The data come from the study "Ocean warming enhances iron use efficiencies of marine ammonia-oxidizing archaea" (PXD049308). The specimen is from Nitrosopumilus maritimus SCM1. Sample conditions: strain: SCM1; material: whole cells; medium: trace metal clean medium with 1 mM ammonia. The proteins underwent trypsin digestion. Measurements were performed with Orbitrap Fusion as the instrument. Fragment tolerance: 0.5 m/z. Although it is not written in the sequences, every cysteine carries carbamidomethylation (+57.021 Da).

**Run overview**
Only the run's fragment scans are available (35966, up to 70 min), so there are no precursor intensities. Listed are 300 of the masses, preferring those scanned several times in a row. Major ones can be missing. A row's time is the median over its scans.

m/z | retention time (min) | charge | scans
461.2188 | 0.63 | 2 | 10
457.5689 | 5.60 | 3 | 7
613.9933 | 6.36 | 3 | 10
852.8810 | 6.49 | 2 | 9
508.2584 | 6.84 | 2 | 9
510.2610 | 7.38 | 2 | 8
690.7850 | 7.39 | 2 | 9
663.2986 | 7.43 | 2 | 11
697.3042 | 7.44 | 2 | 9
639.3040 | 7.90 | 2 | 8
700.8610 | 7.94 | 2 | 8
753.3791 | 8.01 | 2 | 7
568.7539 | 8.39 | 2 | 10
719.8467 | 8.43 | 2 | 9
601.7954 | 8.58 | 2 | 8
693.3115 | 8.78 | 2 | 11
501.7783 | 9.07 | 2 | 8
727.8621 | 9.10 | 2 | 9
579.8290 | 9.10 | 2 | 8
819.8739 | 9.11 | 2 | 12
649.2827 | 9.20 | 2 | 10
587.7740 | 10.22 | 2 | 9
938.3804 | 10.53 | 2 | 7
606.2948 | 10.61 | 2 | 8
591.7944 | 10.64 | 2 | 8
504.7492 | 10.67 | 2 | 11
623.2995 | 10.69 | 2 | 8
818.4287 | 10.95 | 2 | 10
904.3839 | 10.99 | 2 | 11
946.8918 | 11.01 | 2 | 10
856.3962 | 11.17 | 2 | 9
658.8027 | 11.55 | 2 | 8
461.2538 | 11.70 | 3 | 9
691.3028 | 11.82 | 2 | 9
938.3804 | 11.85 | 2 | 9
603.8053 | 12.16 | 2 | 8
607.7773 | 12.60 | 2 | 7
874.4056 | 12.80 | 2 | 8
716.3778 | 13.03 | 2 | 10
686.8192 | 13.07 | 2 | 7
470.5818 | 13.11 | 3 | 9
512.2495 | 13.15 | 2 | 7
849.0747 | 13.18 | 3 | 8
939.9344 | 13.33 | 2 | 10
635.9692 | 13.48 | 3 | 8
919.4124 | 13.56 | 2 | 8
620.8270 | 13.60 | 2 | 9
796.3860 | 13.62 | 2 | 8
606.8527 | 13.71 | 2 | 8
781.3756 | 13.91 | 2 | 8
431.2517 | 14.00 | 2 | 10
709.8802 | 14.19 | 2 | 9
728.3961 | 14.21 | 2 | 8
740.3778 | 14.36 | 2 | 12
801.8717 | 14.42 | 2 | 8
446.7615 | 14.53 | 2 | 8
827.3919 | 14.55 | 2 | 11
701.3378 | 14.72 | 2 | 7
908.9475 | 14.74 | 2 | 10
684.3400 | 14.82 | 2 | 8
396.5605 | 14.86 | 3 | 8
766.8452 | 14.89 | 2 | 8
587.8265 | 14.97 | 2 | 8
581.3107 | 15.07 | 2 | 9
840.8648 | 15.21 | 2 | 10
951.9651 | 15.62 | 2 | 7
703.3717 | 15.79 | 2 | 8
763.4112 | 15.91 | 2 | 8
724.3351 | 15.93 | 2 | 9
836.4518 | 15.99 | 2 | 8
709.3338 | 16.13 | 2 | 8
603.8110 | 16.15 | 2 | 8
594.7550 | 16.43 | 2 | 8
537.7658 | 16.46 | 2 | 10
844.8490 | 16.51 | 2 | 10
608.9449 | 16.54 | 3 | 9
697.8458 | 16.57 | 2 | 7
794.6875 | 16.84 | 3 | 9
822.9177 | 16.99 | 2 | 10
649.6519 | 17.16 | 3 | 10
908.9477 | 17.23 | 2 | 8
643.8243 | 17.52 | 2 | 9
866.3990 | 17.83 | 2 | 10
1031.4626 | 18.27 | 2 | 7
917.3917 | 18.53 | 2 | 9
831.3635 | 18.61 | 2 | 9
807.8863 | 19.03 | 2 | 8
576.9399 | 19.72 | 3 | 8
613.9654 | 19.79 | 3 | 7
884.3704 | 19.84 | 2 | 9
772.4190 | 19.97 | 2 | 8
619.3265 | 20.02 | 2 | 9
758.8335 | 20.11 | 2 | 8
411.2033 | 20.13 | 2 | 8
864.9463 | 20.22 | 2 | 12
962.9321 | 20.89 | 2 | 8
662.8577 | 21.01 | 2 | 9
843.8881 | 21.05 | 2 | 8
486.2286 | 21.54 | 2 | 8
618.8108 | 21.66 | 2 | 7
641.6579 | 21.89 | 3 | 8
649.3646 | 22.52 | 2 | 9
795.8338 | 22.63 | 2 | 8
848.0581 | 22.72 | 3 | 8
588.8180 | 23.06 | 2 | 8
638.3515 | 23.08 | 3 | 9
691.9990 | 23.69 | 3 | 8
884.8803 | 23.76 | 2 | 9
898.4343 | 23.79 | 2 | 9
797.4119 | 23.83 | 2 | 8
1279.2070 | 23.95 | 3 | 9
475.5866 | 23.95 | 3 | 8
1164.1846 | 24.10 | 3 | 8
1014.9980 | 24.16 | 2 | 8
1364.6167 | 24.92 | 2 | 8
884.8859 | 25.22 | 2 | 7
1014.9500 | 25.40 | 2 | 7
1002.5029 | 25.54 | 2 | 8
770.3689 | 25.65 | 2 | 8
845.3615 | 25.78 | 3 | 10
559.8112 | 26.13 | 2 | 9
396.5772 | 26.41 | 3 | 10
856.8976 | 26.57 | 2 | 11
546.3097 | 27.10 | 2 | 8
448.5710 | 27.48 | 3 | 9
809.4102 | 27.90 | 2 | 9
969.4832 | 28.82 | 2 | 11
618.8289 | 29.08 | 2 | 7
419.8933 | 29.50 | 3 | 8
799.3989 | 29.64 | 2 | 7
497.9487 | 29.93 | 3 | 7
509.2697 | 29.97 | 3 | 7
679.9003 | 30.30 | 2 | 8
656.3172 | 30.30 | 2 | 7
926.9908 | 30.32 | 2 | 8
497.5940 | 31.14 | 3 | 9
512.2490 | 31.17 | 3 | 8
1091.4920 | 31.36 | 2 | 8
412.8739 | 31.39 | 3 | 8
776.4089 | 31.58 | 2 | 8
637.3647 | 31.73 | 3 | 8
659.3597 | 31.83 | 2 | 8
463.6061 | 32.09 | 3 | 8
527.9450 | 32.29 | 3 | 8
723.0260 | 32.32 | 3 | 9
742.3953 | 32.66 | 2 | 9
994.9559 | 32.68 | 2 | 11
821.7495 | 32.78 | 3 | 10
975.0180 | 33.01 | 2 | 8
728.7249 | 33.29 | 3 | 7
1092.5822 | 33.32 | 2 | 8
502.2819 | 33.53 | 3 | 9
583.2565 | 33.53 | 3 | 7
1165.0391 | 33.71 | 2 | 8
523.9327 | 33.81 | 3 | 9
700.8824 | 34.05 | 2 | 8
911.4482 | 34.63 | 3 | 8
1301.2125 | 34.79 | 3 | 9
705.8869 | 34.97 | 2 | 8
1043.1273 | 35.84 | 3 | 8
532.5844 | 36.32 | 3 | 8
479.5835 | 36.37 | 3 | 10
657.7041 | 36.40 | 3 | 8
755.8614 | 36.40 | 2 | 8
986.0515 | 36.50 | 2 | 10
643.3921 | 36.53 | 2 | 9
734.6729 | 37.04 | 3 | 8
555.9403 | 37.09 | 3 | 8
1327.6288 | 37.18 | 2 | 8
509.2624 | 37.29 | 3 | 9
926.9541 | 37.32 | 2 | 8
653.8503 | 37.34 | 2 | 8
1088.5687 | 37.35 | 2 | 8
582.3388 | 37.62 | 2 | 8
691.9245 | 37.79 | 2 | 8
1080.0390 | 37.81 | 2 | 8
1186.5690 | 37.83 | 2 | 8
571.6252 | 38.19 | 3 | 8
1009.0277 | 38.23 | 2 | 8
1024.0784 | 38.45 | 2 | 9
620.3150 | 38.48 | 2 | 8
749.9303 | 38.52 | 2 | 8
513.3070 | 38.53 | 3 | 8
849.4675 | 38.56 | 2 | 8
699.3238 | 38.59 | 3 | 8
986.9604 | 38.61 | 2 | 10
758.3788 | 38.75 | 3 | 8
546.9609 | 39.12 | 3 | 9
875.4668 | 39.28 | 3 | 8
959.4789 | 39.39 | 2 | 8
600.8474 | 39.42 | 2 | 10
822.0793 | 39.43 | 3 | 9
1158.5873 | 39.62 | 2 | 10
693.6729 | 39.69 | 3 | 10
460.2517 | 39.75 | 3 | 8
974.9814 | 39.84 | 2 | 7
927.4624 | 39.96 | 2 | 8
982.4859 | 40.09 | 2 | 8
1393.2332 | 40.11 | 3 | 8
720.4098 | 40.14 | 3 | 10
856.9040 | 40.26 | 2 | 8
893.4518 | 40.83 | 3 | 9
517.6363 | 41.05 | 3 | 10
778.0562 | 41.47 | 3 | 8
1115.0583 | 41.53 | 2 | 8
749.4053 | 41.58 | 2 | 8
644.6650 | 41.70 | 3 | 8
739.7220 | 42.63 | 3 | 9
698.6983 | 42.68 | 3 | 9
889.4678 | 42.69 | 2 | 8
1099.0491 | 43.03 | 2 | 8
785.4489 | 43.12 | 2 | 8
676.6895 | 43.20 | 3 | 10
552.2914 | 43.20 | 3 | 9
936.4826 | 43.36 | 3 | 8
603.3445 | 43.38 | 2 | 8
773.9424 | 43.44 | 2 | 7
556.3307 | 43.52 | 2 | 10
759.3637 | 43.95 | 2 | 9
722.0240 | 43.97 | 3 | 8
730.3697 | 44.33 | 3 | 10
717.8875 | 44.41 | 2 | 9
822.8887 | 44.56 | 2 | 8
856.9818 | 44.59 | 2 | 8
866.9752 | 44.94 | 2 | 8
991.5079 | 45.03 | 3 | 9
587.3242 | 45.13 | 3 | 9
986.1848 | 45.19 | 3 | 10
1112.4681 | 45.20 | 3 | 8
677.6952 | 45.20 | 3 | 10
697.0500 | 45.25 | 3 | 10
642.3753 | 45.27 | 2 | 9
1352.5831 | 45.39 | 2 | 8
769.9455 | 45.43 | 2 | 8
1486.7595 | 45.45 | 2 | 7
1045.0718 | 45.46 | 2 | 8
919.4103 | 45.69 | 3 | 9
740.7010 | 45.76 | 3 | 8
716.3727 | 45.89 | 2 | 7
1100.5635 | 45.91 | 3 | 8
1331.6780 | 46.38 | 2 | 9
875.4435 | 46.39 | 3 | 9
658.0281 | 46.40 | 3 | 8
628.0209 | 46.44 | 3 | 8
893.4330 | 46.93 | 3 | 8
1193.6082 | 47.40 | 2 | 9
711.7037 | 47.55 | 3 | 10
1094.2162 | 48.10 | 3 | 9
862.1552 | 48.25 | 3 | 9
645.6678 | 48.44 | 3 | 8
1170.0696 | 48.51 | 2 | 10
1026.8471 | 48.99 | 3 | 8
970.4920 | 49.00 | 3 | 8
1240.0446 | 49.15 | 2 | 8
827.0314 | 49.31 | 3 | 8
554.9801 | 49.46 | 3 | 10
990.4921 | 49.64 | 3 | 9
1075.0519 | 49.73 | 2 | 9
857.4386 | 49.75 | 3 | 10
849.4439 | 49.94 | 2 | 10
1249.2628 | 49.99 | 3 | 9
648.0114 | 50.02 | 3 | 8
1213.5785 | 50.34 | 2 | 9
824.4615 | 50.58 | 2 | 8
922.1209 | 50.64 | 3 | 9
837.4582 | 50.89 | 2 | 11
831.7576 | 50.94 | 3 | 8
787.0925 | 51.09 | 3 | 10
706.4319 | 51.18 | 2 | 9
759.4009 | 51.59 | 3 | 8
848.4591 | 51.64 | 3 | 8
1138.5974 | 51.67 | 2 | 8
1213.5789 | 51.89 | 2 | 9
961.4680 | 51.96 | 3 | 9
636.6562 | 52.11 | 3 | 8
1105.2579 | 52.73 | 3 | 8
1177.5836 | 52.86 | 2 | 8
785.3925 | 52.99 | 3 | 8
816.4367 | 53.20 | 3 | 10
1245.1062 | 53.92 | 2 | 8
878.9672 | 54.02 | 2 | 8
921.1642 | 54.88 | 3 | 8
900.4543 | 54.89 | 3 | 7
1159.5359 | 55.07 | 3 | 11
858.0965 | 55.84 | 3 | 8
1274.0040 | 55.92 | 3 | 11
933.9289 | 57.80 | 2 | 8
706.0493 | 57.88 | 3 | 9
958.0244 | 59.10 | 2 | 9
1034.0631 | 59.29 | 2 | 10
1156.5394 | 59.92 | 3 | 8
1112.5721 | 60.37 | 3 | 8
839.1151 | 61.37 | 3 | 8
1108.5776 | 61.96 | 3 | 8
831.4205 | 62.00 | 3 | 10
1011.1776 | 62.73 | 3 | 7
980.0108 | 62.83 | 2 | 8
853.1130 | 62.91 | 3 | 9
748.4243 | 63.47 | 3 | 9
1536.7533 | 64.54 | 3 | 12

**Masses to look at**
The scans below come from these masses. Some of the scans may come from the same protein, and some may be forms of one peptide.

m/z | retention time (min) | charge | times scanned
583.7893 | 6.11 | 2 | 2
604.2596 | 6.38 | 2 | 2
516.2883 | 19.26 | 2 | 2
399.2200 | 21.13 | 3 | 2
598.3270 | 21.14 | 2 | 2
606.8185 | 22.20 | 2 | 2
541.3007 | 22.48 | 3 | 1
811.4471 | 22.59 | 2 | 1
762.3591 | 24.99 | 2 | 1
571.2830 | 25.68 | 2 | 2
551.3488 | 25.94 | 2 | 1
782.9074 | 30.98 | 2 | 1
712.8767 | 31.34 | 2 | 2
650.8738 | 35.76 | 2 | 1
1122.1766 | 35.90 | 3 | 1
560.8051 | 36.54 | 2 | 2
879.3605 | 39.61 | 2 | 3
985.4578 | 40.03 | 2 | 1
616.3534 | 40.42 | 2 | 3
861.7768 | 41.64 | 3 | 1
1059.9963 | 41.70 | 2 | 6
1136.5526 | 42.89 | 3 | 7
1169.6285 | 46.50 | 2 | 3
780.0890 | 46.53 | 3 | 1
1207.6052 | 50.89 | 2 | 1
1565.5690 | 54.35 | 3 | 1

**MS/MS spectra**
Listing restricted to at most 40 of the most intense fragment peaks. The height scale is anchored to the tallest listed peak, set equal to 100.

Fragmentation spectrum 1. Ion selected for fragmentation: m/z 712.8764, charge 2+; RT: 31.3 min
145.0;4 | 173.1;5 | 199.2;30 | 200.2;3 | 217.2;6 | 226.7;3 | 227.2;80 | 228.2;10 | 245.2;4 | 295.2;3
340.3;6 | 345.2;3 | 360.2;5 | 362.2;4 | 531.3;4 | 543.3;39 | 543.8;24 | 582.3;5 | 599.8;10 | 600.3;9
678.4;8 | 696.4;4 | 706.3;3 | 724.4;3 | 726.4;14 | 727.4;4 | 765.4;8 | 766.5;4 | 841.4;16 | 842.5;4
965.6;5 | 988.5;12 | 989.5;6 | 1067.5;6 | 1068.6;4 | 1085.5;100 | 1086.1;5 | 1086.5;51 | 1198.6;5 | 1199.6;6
Fragment ions:
- y3, 362.2
- y5, 582.3
- y7, 726.4
- y8, 841.4
- y9, 988.5
- y10, 1085.5
- y10++, 543.3
- y11, 1198.6
- y11++, 599.8
- b2, 227.2
- b3, 340.3
- y3-NH3, 345.2
- y10-H2O, 1067.5
- a2, 199.2
- y7 isotope, 727.4
- y8 isotope, 842.5
- y9 isotope, 989.5
Best match: ILIPFDGSGYSQK
Confidence: firm, 99%
Source protein: UspA domain protein (Nmar_1274, A9A1J1)

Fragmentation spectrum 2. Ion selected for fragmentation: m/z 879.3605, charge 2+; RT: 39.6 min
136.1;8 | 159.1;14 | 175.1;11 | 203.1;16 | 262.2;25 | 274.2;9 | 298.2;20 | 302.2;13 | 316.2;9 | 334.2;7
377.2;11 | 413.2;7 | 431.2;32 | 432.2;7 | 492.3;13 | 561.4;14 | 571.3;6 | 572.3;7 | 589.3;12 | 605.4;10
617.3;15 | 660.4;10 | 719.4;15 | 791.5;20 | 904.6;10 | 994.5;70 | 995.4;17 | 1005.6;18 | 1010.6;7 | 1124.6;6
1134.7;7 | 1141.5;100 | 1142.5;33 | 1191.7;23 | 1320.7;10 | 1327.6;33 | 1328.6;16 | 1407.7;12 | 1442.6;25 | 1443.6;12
Fragment ions:
- y2, 262.2
- y3, 377.2
- y4, 492.3
- y5, 605.4
- y6, 719.4
- y8, 994.5
- y9, 1141.5
- y9++, 571.3
- y10, 1327.6
- y11, 1442.6
- b2, 203.1
- b3, 316.2
- b4, 431.2
- b5, 617.3
- y9-NH3, 1124.6
- b3-H2O, 298.2
- b4-H2O, 413.2
- a5, 589.3
- y1 or a2, 175.1
- immonium W, 159.1
- b4 isotope, 432.2
- y8 isotope, 995.4
- y9 isotope, 1142.5
- y10 isotope, 1328.6
- y11 isotope, 1443.6
Best match: DSLDWFDCNLDDSR
Confidence: firm, 99%
Source protein: DUF432 domain-containing protein (Nmar_0972, A9A3D6)

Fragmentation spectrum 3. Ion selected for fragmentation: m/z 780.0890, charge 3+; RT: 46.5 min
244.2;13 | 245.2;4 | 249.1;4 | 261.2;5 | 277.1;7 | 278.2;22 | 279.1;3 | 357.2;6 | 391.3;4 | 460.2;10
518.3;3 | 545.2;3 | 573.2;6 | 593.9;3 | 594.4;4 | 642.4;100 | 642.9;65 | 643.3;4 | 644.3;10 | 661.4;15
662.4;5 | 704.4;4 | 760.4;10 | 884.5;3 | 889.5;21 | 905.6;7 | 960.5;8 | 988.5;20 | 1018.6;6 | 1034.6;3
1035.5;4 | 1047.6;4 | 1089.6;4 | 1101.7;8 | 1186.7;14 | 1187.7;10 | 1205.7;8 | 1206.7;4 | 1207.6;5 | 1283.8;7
Fragment ions:
- y2, 244.2
- y3, 357.2
- y6, 704.4
- y9, 960.5
- y10, 1047.6
- y12, 1205.7
- b2, 278.2
- b3, 391.3
- b10, 1034.6
- y12-H2O++, 594.4
- b2-NH3, 261.2
- y13-NH3++ or y13-H2O++, 644.3
- y12 isotope, 1206.7
Best match: YNIPFVTGAAVGTSGQAFTVLPK
Confidence: good, 90%
Source protein: UBA/THIF-type NAD/FAD binding protein (Nmar_1548, A9A4Z0)

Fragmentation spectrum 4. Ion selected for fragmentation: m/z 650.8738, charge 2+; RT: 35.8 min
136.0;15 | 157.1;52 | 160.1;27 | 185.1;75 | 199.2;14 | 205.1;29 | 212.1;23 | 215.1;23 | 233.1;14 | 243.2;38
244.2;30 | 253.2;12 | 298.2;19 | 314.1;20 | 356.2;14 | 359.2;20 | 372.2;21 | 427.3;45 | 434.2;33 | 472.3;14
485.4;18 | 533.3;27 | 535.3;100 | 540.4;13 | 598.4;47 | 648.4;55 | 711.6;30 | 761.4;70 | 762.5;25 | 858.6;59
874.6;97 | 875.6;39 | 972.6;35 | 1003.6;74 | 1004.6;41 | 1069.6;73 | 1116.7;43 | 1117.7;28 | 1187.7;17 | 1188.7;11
Fragment ions:
- y4, 434.2
- y5, 533.3
- y6, 648.4
- y7, 761.4
- y8, 874.6
- y9, 1003.6
- y10, 1116.7
- y11, 1187.7
- b2, 185.1
- b3, 298.2
- b4, 427.3
- b5, 540.4
- y7-H2O++, 372.2
- a2, 157.1
- y7 isotope, 762.5
- y8 isotope, 875.6
- y9 isotope, 1004.6
- y10 isotope, 1117.7
- y11 isotope, 1188.7
Best match: LALELIDVSAEK
Confidence: firm, 99%
Source protein: DUF432 domain-containing protein (Nmar_0972, A9A3D6)

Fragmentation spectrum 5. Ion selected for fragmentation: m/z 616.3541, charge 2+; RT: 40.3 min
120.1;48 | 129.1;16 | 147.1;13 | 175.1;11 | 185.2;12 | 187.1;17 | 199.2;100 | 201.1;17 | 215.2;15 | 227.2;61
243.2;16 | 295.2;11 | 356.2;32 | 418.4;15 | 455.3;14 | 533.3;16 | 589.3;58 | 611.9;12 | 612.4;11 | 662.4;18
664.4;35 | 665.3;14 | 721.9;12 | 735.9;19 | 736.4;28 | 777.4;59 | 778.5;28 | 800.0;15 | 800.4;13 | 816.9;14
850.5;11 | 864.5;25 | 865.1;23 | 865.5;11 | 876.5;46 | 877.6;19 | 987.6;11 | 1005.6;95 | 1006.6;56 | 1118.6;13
Fragment ions:
- y1, 147.1
- y4, 418.4
- y5, 533.3
- y6, 664.4
- y7, 777.4
- y8, 876.5
- y9, 1005.6
- y10, 1118.6
- b2, 227.2
- b3, 356.2
- b4, 455.3
- y1-H2O, 129.1
- y2-NH3, 243.2
- y9-H2O, 987.6
- a2, 199.2
- y6 isotope, 665.3
- y7 isotope, 778.5
- y8 isotope, 877.6
- y9 isotope, 1006.6
Best match: LLEVLMDSALK
Confidence: firm, 99%
Source protein: Iron (Metal) dependent repressor, DtxR family (Nmar_0113, A9A152)

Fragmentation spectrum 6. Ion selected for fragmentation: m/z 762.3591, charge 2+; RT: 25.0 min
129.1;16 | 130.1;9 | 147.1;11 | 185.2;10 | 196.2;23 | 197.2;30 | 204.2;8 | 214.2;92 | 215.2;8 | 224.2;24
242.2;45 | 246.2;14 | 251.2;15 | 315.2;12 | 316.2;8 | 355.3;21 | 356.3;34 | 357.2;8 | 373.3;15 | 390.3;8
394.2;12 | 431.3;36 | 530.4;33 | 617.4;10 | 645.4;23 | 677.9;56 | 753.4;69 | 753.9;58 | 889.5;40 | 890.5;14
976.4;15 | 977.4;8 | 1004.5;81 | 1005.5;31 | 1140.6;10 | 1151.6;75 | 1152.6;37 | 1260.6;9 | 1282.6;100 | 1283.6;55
Fragment ions:
- y1, 147.1
- y2, 246.2
- y4, 431.3
- y5, 530.4
- y6, 645.4
- y8, 889.5
- y9, 1004.5
- y10, 1151.6
- y11, 1282.6
- b2, 242.2
- b3, 373.3
- y1-H2O, 129.1
- b2-H2O, 224.2
- b3-H2O, 355.3
- b5-H2O, 617.4
- b8-H2O, 976.4
- b11-H2O, 1260.6
- a2, 214.2
- y3-H2O or b3-NH3, 356.3
- p-H2O++, 753.4
- y8 isotope, 890.5
- y9 isotope, 1005.5
- y10 isotope, 1152.6
- y11 isotope, 1283.6
Best match: QIMFDEDDVGQVK
Confidence: firm, 99%
Source protein: UBA/THIF-type NAD/FAD binding protein (Nmar_1548, A9A4Z0)

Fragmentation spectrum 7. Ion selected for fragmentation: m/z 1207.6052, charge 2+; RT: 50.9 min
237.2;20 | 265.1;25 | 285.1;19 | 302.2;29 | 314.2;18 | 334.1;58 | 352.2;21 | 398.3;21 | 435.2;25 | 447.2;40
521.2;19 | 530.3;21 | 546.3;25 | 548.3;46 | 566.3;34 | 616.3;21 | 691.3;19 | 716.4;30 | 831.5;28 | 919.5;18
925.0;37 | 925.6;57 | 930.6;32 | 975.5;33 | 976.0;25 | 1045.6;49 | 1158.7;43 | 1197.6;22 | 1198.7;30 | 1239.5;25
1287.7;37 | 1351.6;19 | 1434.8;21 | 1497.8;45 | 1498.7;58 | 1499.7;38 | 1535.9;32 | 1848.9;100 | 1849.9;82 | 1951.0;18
Fragment ions:
- y5, 546.3
- y7, 716.4
- y8, 831.5
- y9, 930.6
- y10, 1045.6
- y11, 1158.7
- y12, 1287.7
- y13, 1434.8
- y14, 1535.9
- y17, 1848.9
- y17++, 925.0
- y18++, 975.5
- b2, 265.1
- b3, 352.2
- b5, 566.3
- y3-NH3, 314.2
- b3-H2O, 334.1
- b4-H2O, 447.2
- b5-H2O, 548.3
- b12-H2O, 1351.6
- a2, 237.2
- p-H2O++, 1198.7
- y17 isotope, 1849.9
Best match: TYSITPTDTFELDVDAVTNIAK
Confidence: firm, 99%
Source protein: UBA/THIF-type NAD/FAD binding protein (Nmar_1548, A9A4Z0)

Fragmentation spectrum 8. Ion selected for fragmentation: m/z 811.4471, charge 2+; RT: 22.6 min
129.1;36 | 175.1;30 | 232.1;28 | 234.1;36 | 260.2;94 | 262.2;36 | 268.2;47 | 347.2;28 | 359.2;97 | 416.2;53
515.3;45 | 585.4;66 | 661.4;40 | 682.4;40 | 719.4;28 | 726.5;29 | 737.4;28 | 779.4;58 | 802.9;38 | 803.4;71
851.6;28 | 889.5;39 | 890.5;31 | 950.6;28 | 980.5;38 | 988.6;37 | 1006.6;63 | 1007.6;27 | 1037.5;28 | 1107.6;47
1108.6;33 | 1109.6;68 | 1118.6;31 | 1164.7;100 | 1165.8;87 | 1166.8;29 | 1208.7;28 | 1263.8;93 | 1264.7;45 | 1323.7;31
Fragment ions:
- y1, 175.1
- y2, 262.2
- y5, 585.4
- y7, 779.4
- y10, 1006.6
- y11, 1107.6
- y12, 1164.7
- y13, 1263.8
- b2, 260.2
- b3, 359.2
- b5, 515.3
- b11, 1037.5
- a2, 232.1
- y10 isotope, 1007.6
- y11 isotope, 1108.6
- y12 isotope, 1165.8
- y13 isotope, 1264.7
Best match: VCVVGTGGLGHPIISR
Confidence: firm, 99%
Source protein: UBA/THIF-type NAD/FAD binding protein (Nmar_1548, A9A4Z0)

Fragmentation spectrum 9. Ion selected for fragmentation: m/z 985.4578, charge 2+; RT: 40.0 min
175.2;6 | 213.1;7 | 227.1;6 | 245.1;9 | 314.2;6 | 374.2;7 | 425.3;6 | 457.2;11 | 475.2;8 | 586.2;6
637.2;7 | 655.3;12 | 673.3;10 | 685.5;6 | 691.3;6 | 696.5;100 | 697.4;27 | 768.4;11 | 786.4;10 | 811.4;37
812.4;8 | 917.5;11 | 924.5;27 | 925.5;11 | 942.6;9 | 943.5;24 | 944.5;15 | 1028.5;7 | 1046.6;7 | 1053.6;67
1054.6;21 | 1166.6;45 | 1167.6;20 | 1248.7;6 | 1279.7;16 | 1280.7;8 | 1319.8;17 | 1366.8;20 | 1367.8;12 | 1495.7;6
Fragment ions:
- y1, 175.2
- y5, 696.5
- y6, 811.4
- y7, 924.5
- y8, 1053.6
- y9, 1166.6
- y10, 1279.7
- y11, 1366.8
- y12, 1495.7
- b4, 475.2
- b6, 691.3
- b8, 917.5
- b9, 1046.6
- b2-H2O, 213.1
- b4-H2O, 457.2
- b5-H2O, 586.2
- b6-H2O, 673.3
- b7-H2O, 786.4
- b9-H2O, 1028.5
- y5 isotope, 697.4
- y6 isotope, 812.4
- y7 isotope, 925.5
- y8 isotope, 1054.6
- y9 isotope, 1167.6
- y10 isotope, 1280.7
- y11 isotope, 1367.8
Best match: ETEDESLLEIDPNFYR
Confidence: firm, 99%
Source protein: Gins51 C-terminal domain-containing protein (Nmar_1789, A9A3Y5)

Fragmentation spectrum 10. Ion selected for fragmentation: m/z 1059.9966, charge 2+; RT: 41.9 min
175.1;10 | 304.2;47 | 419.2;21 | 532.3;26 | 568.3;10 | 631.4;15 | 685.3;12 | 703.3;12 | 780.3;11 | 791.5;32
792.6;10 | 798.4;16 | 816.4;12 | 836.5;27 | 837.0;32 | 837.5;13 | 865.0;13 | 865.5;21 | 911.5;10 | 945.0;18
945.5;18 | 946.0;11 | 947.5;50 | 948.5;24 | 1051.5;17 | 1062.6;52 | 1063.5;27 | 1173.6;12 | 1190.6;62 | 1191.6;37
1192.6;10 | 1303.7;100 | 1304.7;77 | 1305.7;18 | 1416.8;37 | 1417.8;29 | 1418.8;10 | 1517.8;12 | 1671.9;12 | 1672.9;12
Fragment ions:
- y1, 175.1
- y2, 304.2
- y3, 419.2
- y4, 532.3
- y5, 631.4
- y6, 791.5
- y8, 947.5
- y9, 1062.6
- y10, 1190.6
- y11, 1303.7
- y12, 1416.8
- y13, 1517.8
- y15, 1671.9
- y15++, 836.5
- y16++, 865.0
- y17++, 945.0
- b7, 703.3
- b8, 816.4
- y10-NH3, 1173.6
- b7-H2O, 685.3
- b8-H2O, 798.4
- b9-H2O, 911.5
- y6 isotope, 792.6
- y8 isotope, 948.5
- y9 isotope, 1063.5
- y10 isotope, 1191.6
- y11 isotope, 1304.7
- y12 isotope, 1417.8
- y15 isotope, 1672.9
Best match: TECGPGTILQDGVCVLDER
Confidence: firm, 99%
Source protein: Uncharacterized protein (Nmar_1257, A9A1H4)

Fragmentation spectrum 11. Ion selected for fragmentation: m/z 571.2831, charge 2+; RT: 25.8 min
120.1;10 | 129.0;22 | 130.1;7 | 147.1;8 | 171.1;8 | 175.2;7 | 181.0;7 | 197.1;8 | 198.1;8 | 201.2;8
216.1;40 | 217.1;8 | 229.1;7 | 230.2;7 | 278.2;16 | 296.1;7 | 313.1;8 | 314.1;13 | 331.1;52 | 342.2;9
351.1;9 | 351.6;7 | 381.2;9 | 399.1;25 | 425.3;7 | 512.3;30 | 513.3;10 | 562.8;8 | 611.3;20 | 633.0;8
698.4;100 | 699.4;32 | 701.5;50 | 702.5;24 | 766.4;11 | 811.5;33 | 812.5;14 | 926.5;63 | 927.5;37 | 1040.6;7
Fragment ions:
- y1, 147.1
- y2, 278.2
- y3, 425.3
- y4, 512.3
- y5, 611.3
- y6, 698.4
- y7, 811.5
- y8, 926.5
- y9, 1040.6
- b2, 216.1
- b3, 331.1
- y1-H2O, 129.0
- b2-H2O, 198.1
- b3-H2O, 313.1
- b3-NH3, 314.1
- immonium F, 120.1
- y6 isotope, 699.4
- y7 isotope, 812.5
- y8 isotope, 927.5
Best match: TNDLSVSFMK
Confidence: firm, 99%
Source protein: UBA/THIF-type NAD/FAD binding protein (Nmar_1548, A9A4Z0)

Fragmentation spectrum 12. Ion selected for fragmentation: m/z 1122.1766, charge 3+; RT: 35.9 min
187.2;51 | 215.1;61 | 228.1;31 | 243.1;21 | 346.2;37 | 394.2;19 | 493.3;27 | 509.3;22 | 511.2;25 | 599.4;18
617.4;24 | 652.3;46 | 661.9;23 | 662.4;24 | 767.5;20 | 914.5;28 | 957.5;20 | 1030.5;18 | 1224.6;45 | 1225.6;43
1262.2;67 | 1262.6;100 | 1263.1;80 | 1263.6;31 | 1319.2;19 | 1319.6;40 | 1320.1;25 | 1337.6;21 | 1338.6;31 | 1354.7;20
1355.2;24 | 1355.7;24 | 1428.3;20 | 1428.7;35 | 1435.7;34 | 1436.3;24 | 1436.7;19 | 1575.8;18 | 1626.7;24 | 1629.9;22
Fragment ions:
- y16+++, 617.4
- y22++, 1262.2
- y23++, 1319.2
- y24++, 1354.7
- y25++, 1428.3
- b2, 215.1
- b3, 346.2
- b4, 509.3
- b11-NH3, 1224.6
- a2, 187.2
- b11-NH3 isotope, 1225.6
Best match: TIMYFANPESSCLVEQDEEPPHELDVDAK isolated at M+1
Confidence: speculative, 30%
Next best: VDIDEEMVCGIEHHMNKQFTDALCTMLK [speculative, 20%]; none of these [tentative, 50%]
More than one sequence is compatible with the scan.
Source protein: Glutamyl-tRNA(Gln) amidotransferase subunit E (gatE, A9A138), if the peptide is right

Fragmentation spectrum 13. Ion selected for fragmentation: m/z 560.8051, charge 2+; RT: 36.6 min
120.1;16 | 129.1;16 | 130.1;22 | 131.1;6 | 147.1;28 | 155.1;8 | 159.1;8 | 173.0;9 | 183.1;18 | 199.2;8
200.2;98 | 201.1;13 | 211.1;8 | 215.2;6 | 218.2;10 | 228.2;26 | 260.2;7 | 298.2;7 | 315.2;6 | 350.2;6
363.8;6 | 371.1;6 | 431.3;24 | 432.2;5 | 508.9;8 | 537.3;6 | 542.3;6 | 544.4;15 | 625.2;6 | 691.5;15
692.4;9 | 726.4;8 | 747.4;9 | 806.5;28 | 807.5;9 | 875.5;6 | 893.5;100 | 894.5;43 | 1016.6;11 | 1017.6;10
Fragment ions:
- y1, 147.1
- y2, 260.2
- y4, 431.3
- y5, 544.4
- y6, 691.5
- y7, 806.5
- y8, 893.5
- b2, 228.2
- b3, 315.2
- b7, 747.4
- y1-H2O, 129.1
- y1-NH3, 130.1
- y8-H2O, 875.5
- b2-NH3, 211.1
- b3-NH3, 298.2
- a2, 200.2
- immonium F, 120.1
- y4 isotope, 432.2
- y7 isotope, 807.5
- y8 isotope, 894.5
Best match: NLSDFIGNLK
Confidence: firm, 99%
Source protein: Gins51 C-terminal domain-containing protein (Nmar_1789, A9A3Y5)

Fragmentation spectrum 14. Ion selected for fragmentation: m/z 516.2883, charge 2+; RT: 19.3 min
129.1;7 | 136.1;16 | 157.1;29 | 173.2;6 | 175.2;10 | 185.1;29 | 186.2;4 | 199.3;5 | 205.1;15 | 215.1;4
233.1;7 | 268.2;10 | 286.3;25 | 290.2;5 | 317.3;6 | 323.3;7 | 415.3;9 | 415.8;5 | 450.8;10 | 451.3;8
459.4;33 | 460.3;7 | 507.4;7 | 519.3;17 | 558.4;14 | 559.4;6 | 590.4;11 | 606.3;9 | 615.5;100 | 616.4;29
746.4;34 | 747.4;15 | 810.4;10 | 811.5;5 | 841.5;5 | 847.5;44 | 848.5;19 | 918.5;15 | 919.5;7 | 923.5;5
Fragment ions:
- y1, 175.2
- y4, 459.4
- y5, 558.4
- y6, 615.5
- y7, 746.4
- y8, 847.5
- y9, 918.5
- b2, 185.1
- b3, 286.3
- y8-H2O++, 415.3
- y9-H2O++, 450.8
- b3-H2O, 268.2
- y1-H2O or a2, 157.1
- p-H2O++, 507.4
- y4 isotope, 460.3
- y5 isotope, 559.4
- y6 isotope, 616.4
- y7 isotope, 747.4
- y8 isotope, 848.5
- y9 isotope, 919.5
Best match: LATMGVGNLR
Confidence: firm, 99%
Source protein: UBA/THIF-type NAD/FAD binding protein (Nmar_1548, A9A4Z0)

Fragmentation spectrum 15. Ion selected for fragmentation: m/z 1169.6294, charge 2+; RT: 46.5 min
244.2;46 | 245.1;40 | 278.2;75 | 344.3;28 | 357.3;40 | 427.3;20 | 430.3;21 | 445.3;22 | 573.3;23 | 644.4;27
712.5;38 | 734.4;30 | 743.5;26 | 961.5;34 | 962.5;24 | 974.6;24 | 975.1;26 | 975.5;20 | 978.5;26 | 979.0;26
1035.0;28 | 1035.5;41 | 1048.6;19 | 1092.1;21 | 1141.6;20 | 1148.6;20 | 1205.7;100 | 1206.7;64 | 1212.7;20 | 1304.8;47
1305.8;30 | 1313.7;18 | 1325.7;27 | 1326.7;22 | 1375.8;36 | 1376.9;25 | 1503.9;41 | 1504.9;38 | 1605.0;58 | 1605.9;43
Same neutral mass as scan 3, at another charge and at about the same time. Recurring here: that scan's b2, y2, y3 and y12.
Fragment ions:
- y2, 244.2
- y3, 357.3
- y11, 1148.6
- y12, 1205.7
- y13, 1304.8
- y14, 1375.8
- y16, 1503.9
- y17, 1605.0
- y20++, 974.6
- b2, 278.2
- b6, 734.4
- y16-H2O++, 743.5
- y12 isotope, 1206.7
- y13 isotope, 1305.8
- y14 isotope, 1376.9
- y16 isotope, 1504.9
- y17 isotope, 1605.9
Best match: YNIPFVTGAAVGTSGQAFTVLPK
Confidence: good, 90%
Source protein: UBA/THIF-type NAD/FAD binding protein (Nmar_1548, A9A4Z0)

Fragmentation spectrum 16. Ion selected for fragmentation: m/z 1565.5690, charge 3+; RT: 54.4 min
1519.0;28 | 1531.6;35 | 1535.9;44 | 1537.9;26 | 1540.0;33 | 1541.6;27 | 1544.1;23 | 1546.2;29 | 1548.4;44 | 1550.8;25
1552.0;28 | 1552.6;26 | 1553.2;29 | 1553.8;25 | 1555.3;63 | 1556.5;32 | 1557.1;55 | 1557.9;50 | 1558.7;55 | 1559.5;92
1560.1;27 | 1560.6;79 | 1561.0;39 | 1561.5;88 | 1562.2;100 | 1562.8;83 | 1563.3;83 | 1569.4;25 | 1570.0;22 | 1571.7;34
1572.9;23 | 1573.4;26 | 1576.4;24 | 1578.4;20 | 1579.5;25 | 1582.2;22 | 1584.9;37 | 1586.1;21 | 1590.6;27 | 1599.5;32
Fragment ions: nothing assigned
Best match: unassigned

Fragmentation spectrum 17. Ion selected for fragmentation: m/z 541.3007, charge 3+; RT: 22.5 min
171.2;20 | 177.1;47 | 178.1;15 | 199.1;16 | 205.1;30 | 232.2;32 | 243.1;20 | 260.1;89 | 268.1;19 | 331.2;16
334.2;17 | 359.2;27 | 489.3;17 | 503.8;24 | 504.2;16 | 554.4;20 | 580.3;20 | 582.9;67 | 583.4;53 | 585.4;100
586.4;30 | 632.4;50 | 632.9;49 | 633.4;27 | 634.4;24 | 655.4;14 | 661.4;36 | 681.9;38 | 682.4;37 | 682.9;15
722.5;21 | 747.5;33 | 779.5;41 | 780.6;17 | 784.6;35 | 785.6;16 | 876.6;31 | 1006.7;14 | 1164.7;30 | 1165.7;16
Same neutral mass as scan 8, in a different charge state and at about the same time. Shared peaks include that scan's b2, b3, y5, y7, y10 and y12.
Fragment ions:
- y5, 585.4
- y6, 722.5
- y7, 779.5
- y10, 1006.7
- y10++, 503.8
- y11++, 554.4
- y12, 1164.7
- y12++, 582.9
- y13++, 632.4
- y14++, 681.9
- b2, 260.1
- b3, 359.2
- b2-NH3, 243.1
- b7-H2O, 655.4
- a2, 232.2
- a3, 331.2
- y5 isotope, 586.4
- y7 isotope, 780.6
- y12 isotope, 1165.7
Best match: VCVVGTGGLGHPIISR
Confidence: firm, 99%
Source protein: UBA/THIF-type NAD/FAD binding protein (Nmar_1548, A9A4Z0)

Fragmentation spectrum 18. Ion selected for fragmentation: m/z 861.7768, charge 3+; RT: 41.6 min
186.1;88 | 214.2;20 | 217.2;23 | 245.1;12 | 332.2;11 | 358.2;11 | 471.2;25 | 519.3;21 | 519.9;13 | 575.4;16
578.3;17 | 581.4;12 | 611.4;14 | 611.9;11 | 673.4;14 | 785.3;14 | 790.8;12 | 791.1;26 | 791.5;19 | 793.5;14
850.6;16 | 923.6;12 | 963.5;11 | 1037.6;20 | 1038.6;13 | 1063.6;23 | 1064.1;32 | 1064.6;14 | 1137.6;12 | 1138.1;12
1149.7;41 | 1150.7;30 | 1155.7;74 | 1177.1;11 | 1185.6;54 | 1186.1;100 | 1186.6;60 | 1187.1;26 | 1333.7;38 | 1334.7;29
Fragment ions:
- y5, 581.4
- y7, 793.5
- y8, 850.6
- y11, 1149.7
- y11++, 575.4
- y13, 1333.7
- y18++, 963.5
- y20++, 1063.6
- y22++, 1185.6
- y22+++, 791.1
- b2, 214.2
- a2, 186.1
- y11 isotope, 1150.7
- y13 isotope, 1334.7
Best match: NVPFSLEVIHNPSPSDGIVSFAEK
Confidence: good, 90%
Source protein: UspA domain protein (Nmar_1274, A9A1J1)

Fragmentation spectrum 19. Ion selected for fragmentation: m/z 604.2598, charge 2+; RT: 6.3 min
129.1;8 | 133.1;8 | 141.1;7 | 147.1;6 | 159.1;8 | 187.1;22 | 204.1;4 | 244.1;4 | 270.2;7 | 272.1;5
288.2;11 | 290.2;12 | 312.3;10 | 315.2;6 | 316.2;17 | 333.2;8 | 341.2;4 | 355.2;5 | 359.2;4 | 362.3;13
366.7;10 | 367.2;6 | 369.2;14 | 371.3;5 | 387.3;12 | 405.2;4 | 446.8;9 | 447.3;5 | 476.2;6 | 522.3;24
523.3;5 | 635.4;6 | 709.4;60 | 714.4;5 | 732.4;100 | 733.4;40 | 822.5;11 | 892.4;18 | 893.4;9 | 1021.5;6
Fragment ions:
- y1, 147.1
- y2, 204.1
- y4, 362.3
- y5, 522.3
- y6, 635.4
- y7, 732.4
- y7++, 366.7
- y8, 892.4
- y8++, 446.8
- y9, 1021.5
- b2, 187.1
- b3, 316.2
- b4, 476.2
- y1-H2O, 129.1
- y7-H2O, 714.4
- a2, 159.1
- a3, 288.2
- y5 isotope, 523.3
- y7 isotope, 733.4
- y8 isotope, 893.4
Best match: ADECPICGTGK
Confidence: firm, 99%
Source protein: UBA/THIF-type NAD/FAD binding protein (Nmar_1548, A9A4Z0)

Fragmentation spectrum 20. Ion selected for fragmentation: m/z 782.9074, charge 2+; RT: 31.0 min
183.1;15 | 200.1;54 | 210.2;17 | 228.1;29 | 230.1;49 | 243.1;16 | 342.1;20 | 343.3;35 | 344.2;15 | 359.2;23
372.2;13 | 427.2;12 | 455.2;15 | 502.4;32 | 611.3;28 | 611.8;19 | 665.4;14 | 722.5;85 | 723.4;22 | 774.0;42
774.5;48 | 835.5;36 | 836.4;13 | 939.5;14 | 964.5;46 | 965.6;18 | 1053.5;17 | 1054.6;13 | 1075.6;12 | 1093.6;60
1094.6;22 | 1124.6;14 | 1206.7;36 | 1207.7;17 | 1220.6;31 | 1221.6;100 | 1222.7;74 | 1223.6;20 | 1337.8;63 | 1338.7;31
Fragment ions:
- y5, 502.4
- y6, 665.4
- y7, 722.5
- y8, 835.5
- y9, 964.5
- y10, 1093.6
- y11, 1206.7
- y12, 1337.8
- b2, 228.1
- b3, 359.2
- y2-NH3, 243.1
- y10-H2O, 1075.6
- b2-H2O, 210.2
- b3-NH3, 342.1
- b4-NH3, 455.2
- a2, 200.1
- p-H2O++, 774.0
- y7 isotope, 723.4
- y8 isotope, 836.4
- y9 isotope, 965.6
- y10 isotope, 1094.6
- y11 isotope, 1207.7
- y12 isotope, 1338.7
Best match: QVMLEEIGYGGQLK
Confidence: firm, 99%
Source protein: UBA/THIF-type NAD/FAD binding protein (Nmar_1548, A9A4Z0)

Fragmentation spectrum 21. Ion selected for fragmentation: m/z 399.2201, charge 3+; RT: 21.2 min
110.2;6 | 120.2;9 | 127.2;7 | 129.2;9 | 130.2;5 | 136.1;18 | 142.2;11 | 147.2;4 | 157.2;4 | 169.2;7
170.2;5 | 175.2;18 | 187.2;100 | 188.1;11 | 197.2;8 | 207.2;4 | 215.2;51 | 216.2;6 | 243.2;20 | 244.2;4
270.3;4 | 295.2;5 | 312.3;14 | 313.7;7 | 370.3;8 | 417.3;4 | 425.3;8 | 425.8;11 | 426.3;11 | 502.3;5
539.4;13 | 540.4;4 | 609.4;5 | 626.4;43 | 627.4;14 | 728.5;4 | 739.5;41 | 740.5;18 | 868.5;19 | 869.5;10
Fragment ions:
- y1, 175.2
- y2, 312.3
- y3, 425.3
- y4, 539.4
- y4++, 270.3
- y5, 626.4
- y5++, 313.7
- y6, 739.5
- y6++, 370.3
- y7, 868.5
- b2, 215.2
- y2-NH3, 295.2
- y5-NH3, 609.4
- y7-H2O++, 425.8
- b2-H2O, 197.2
- b9-H2O++, 502.3
- a2, 187.2
- immonium H, 110.2
- y4 isotope, 540.4
- y5 isotope, 627.4
- y6 isotope, 740.5
- y7 isotope, 869.5
Best match: DVIELSNLHR
Confidence: firm, 99%
Source protein: UBA/THIF-type NAD/FAD binding protein (Nmar_1548, A9A4Z0)

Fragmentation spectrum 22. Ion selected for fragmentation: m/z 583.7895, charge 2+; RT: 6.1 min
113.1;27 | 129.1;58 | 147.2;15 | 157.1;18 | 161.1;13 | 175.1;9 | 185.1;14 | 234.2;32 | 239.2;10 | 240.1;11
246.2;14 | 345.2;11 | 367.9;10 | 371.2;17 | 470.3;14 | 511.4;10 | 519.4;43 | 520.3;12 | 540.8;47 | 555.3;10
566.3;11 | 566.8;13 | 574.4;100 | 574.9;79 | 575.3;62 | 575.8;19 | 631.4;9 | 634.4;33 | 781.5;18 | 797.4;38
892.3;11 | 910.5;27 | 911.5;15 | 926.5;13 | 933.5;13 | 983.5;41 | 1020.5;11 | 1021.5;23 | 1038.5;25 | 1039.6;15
Fragment ions:
- y1, 147.2
- y2, 234.2
- y5, 519.4
- y6, 634.4
- y7, 781.5
- y8, 910.5
- y9, 1038.5
- b8, 933.5
- b9, 1020.5
- y1-H2O, 129.1
- y3-H2O, 345.2
- y9-NH3, 1021.5
- b2-H2O, 239.2
- b2-NH3, 240.1
- b5-NH3, 631.4
- p-H2O++, 574.4
- y5 isotope, 520.3
- y8 isotope, 911.5
- y9 isotope, 1039.6
Best match: KQEFDGVESK
Confidence: firm, 99%
Source protein: Gins51 C-terminal domain-containing protein (Nmar_1789, A9A3Y5)

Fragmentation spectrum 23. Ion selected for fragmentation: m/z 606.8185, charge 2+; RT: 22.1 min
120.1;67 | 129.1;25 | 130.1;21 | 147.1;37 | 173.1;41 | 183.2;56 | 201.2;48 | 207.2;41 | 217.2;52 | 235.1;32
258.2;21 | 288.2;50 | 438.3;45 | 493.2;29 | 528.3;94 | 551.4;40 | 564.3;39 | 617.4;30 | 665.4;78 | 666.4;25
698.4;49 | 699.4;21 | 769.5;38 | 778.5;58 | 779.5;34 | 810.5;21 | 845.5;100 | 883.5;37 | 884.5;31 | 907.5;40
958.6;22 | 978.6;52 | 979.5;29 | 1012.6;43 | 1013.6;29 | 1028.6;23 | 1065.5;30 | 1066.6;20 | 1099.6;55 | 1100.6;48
Fragment ions:
- y1, 147.1
- y3, 438.3
- y4, 551.4
- y5, 698.4
- y6, 769.5
- y7, 883.5
- y8, 1012.6
- y9, 1099.6
- b2, 201.2
- b9, 1066.6
- y1-H2O, 129.1
- y2-NH3, 258.2
- b2-H2O, 183.2
- a2, 173.1
- immonium F, 120.1
- y5 isotope, 699.4
- y8 isotope, 1013.6
- y9 isotope, 1100.6
Best match: LSENAFLYQK
Confidence: firm, 99%
Source protein: DUF432 domain-containing protein (Nmar_0972, A9A3D6)

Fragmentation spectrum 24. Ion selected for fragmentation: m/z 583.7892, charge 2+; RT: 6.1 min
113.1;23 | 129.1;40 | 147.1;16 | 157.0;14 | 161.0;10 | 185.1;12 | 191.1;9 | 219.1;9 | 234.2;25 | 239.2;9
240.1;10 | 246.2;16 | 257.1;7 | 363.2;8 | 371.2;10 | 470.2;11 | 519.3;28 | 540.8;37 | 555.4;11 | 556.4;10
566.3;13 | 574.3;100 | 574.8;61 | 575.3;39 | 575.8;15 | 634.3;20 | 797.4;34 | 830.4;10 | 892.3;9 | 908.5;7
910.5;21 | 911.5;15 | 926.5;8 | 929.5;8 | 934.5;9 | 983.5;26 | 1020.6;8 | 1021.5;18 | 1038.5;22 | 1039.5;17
The same precursor as scan 22 and at about the same time. Shared peaks include that scan's b9, y1, y2, y5, y6, y8 and y9.
Fragment ions:
- y1, 147.1
- y2, 234.2
- y3, 363.2
- y5, 519.3
- y6, 634.3
- y8, 910.5
- y9, 1038.5
- b2, 257.1
- b9, 1020.6
- y1-H2O, 129.1
- y9-NH3, 1021.5
- b2-H2O, 239.2
- b2-NH3, 240.1
- p-H2O++, 574.3
- y8 isotope, 911.5
- y9 isotope, 1039.5
Best match: KQEFDGVESK
Confidence: firm, 99%
Source protein: Gins51 C-terminal domain-containing protein (Nmar_1789, A9A3Y5)

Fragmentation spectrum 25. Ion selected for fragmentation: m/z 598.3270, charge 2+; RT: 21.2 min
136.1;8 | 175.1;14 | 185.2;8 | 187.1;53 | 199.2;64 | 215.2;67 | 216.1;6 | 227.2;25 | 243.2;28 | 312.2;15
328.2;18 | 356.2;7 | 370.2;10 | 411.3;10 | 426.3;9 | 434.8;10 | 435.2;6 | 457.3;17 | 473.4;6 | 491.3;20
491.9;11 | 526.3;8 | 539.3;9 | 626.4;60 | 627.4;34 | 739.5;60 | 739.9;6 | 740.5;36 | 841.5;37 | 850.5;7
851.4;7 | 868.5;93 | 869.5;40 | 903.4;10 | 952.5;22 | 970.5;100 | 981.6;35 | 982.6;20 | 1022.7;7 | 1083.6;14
The same neutral mass as scan 21, in a different charge state and at about the same time. Shared peaks include that scan's b2, y1, y2, y4, y5, y6, y6++ and y7.
Fragment ions:
- y1, 175.1
- y2, 312.2
- y4, 539.3
- y5, 626.4
- y6, 739.5
- y6++, 370.2
- y7, 868.5
- y7++, 434.8
- y8, 981.6
- y8++, 491.3
- b2, 215.2
- b3, 328.2
- b4, 457.3
- y7-H2O, 850.5
- a2, 187.1
- y7 isotope, 869.5
- y8 isotope, 982.6
Best match: DVIELSNLHR
Confidence: firm, 99%
Source protein: UBA/THIF-type NAD/FAD binding protein (Nmar_1548, A9A4Z0)

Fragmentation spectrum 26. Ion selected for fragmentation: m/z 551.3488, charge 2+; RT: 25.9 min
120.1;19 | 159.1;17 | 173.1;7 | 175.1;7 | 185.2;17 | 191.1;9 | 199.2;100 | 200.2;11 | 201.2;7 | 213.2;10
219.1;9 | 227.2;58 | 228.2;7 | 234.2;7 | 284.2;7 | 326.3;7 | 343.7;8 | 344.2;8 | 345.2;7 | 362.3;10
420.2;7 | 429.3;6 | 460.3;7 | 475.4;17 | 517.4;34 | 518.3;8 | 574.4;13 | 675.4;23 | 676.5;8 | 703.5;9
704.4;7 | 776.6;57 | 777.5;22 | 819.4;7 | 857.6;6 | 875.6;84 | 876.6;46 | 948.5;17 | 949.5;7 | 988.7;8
Fragment ions:
- y2, 234.2
- y3, 362.3
- y4, 475.4
- y5, 574.4
- y6, 675.4
- y7, 776.6
- y8, 875.6
- y9, 988.7
- b2, 227.2
- b3, 326.3
- y3-H2O, 344.2
- y8-H2O, 857.6
- y8-H2O++, 429.3
- a2, 199.2
- y6 isotope, 676.5
- y7 isotope, 777.5
- y8 isotope, 876.6
Best match: LIVTTVLQSK
Confidence: firm, 99%
Source protein: UspA domain protein (Nmar_1274, A9A1J1)

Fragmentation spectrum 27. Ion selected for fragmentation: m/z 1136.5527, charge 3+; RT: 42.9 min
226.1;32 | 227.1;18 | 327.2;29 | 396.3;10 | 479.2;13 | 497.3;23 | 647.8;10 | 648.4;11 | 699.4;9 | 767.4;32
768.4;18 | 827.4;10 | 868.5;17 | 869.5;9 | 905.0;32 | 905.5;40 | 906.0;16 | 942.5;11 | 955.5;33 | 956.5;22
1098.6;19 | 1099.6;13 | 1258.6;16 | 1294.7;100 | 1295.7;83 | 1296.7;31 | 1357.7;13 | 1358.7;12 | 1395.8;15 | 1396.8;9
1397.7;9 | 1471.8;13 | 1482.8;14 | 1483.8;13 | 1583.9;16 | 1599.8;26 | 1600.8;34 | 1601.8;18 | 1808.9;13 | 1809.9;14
Fragment ions:
- y7, 767.4
- y8, 868.5
- y9, 955.5
- y12, 1294.7
- y12++, 647.8
- y13, 1395.8
- y14, 1482.8
- y15, 1583.9
- y17, 1808.9
- y17++, 905.0
- b7, 699.4
- b8, 827.4
- b9, 942.5
- b11, 1098.6
- b12, 1258.6
- b13, 1357.7
- b15, 1599.8
- y7 isotope, 768.4
- y8 isotope, 869.5
- y9 isotope, 956.5
- b11 isotope, 1099.6
- y12 isotope, 1295.7
- b13 isotope, 1358.7
- y13 isotope, 1396.8
- y14 isotope, 1483.8
- y17 isotope, 1809.9
Best match: CGPGTILQDGVCVLEPQTSTPEISTPTSTSFK
Confidence: good, 90%
Source protein: Uncharacterized protein (Nmar_1257, A9A1H4)

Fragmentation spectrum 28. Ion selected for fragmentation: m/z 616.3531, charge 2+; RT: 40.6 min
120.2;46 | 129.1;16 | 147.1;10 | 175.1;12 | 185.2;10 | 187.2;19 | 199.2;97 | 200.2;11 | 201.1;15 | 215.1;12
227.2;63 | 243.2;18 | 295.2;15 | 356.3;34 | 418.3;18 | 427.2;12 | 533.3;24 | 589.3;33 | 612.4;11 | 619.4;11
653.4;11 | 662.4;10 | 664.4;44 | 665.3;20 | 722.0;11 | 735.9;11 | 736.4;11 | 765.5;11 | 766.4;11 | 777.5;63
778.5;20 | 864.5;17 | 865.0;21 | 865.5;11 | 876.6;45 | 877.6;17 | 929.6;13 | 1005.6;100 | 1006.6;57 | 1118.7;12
Same precursor as scan 5 and at about the same time. Shared peaks include scan 5's y1, y4, y5, y6, y7, y8, y9 and y10.
Fragment ions:
- y1, 147.1
- y4, 418.3
- y5, 533.3
- y6, 664.4
- y7, 777.5
- y8, 876.6
- y9, 1005.6
- y10, 1118.7
- b2, 227.2
- b3, 356.3
- y1-H2O, 129.1
- y2-NH3, 243.2
- a2, 199.2
- a4, 427.2
- y6 isotope, 665.3
- y7 isotope, 778.5
- y8 isotope, 877.6
- y9 isotope, 1006.6
Best match: LLEVLMDSALK
Confidence: firm, 99%
Source protein: Iron (Metal) dependent repressor, DtxR family (Nmar_0113, A9A152)

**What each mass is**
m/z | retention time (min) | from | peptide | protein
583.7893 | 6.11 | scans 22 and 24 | KQEFDGVESK | Gins51 C-terminal domain-containing protein (A9A3Y5)
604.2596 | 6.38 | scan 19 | ADECPICGTGK | UBA/THIF-type NAD/FAD binding protein (A9A4Z0)
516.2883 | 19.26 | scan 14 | LATMGVGNLR | UBA/THIF-type NAD/FAD binding protein (A9A4Z0)
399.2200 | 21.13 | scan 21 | DVIELSNLHR | UBA/THIF-type NAD/FAD binding protein (A9A4Z0)
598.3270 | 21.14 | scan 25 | DVIELSNLHR | UBA/THIF-type NAD/FAD binding protein (A9A4Z0)
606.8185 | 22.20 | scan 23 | LSENAFLYQK | DUF432 domain-containing protein (A9A3D6)
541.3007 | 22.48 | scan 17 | VCVVGTGGLGHPIISR | UBA/THIF-type NAD/FAD binding protein (A9A4Z0)
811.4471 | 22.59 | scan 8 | VCVVGTGGLGHPIISR | UBA/THIF-type NAD/FAD binding protein (A9A4Z0)
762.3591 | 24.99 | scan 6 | QIMFDEDDVGQVK | UBA/THIF-type NAD/FAD binding protein (A9A4Z0)
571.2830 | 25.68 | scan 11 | TNDLSVSFMK | UBA/THIF-type NAD/FAD binding protein (A9A4Z0)
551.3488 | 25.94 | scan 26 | LIVTTVLQSK | UspA domain protein (A9A1J1)
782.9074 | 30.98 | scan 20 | QVMLEEIGYGGQLK | UBA/THIF-type NAD/FAD binding protein (A9A4Z0)
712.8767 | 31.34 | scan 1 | ILIPFDGSGYSQK | UspA domain protein (A9A1J1)
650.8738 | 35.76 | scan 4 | LALELIDVSAEK | DUF432 domain-containing protein (A9A3D6)
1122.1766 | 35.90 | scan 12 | TIMYFANPESSCLVEQDEEPPHELDVDAK isolated at M+1 (only a guess) | gatE, if the peptide is right
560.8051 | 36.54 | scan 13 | NLSDFIGNLK | Gins51 C-terminal domain-containing protein (A9A3Y5)
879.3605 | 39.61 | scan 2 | DSLDWFDCNLDDSR | DUF432 domain-containing protein (A9A3D6)
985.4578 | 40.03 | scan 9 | ETEDESLLEIDPNFYR | Gins51 C-terminal domain-containing protein (A9A3Y5)
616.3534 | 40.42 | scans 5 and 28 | LLEVLMDSALK | Iron (Metal) dependent repressor, DtxR family (A9A152)
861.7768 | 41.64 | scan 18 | NVPFSLEVIHNPSPSDGIVSFAEK | UspA domain protein (A9A1J1)
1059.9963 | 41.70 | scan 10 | TECGPGTILQDGVCVLDER | Uncharacterized protein (A9A1H4)
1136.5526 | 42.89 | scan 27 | CGPGTILQDGVCVLEPQTSTPEISTPTSTSFK | Uncharacterized protein (A9A1H4)
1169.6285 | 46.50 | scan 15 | YNIPFVTGAAVGTSGQAFTVLPK | UBA/THIF-type NAD/FAD binding protein (A9A4Z0)
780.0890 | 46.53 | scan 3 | YNIPFVTGAAVGTSGQAFTVLPK | UBA/THIF-type NAD/FAD binding protein (A9A4Z0)
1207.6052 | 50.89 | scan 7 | TYSITPTDTFELDVDAVTNIAK | UBA/THIF-type NAD/FAD binding protein (A9A4Z0)
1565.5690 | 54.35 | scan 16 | unassigned | -

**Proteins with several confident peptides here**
- Scans 1, 18 and 26: 3 peptides of UspA domain protein (Nmar_1274, A9A1J1). These scans cover residues 4-16, 32-41 and 79-102 of its 145 residues.
- Scans 2, 4 and 23: 3 peptides of DUF432 domain-containing protein (Nmar_0972, A9A3D6). These scans cover residues 43-52, 128-141 and 222-233 of its 258 residues.
- Scans 3, 6, 7, 8, 11, 14, 15, 17, 19, 20, 21 and 25: 9 peptides of UBA/THIF-type NAD/FAD binding protein (Nmar_1548, A9A4Z0). These scans cover residues 107-120, 126-151, 156-178, 237-259, 333-343, 366-387 and 405-414 of its 443 residues.
- Scans 9, 13, 22 and 24: 3 peptides of Gins51 C-terminal domain-containing protein (Nmar_1789, A9A3Y5). These scans cover residues 19-54 of its 185 residues.
- Scans 10 and 27: 2 peptides of Uncharacterized protein (Nmar_1257, A9A1H4). These scans cover residues 212-262 of its 297 residues.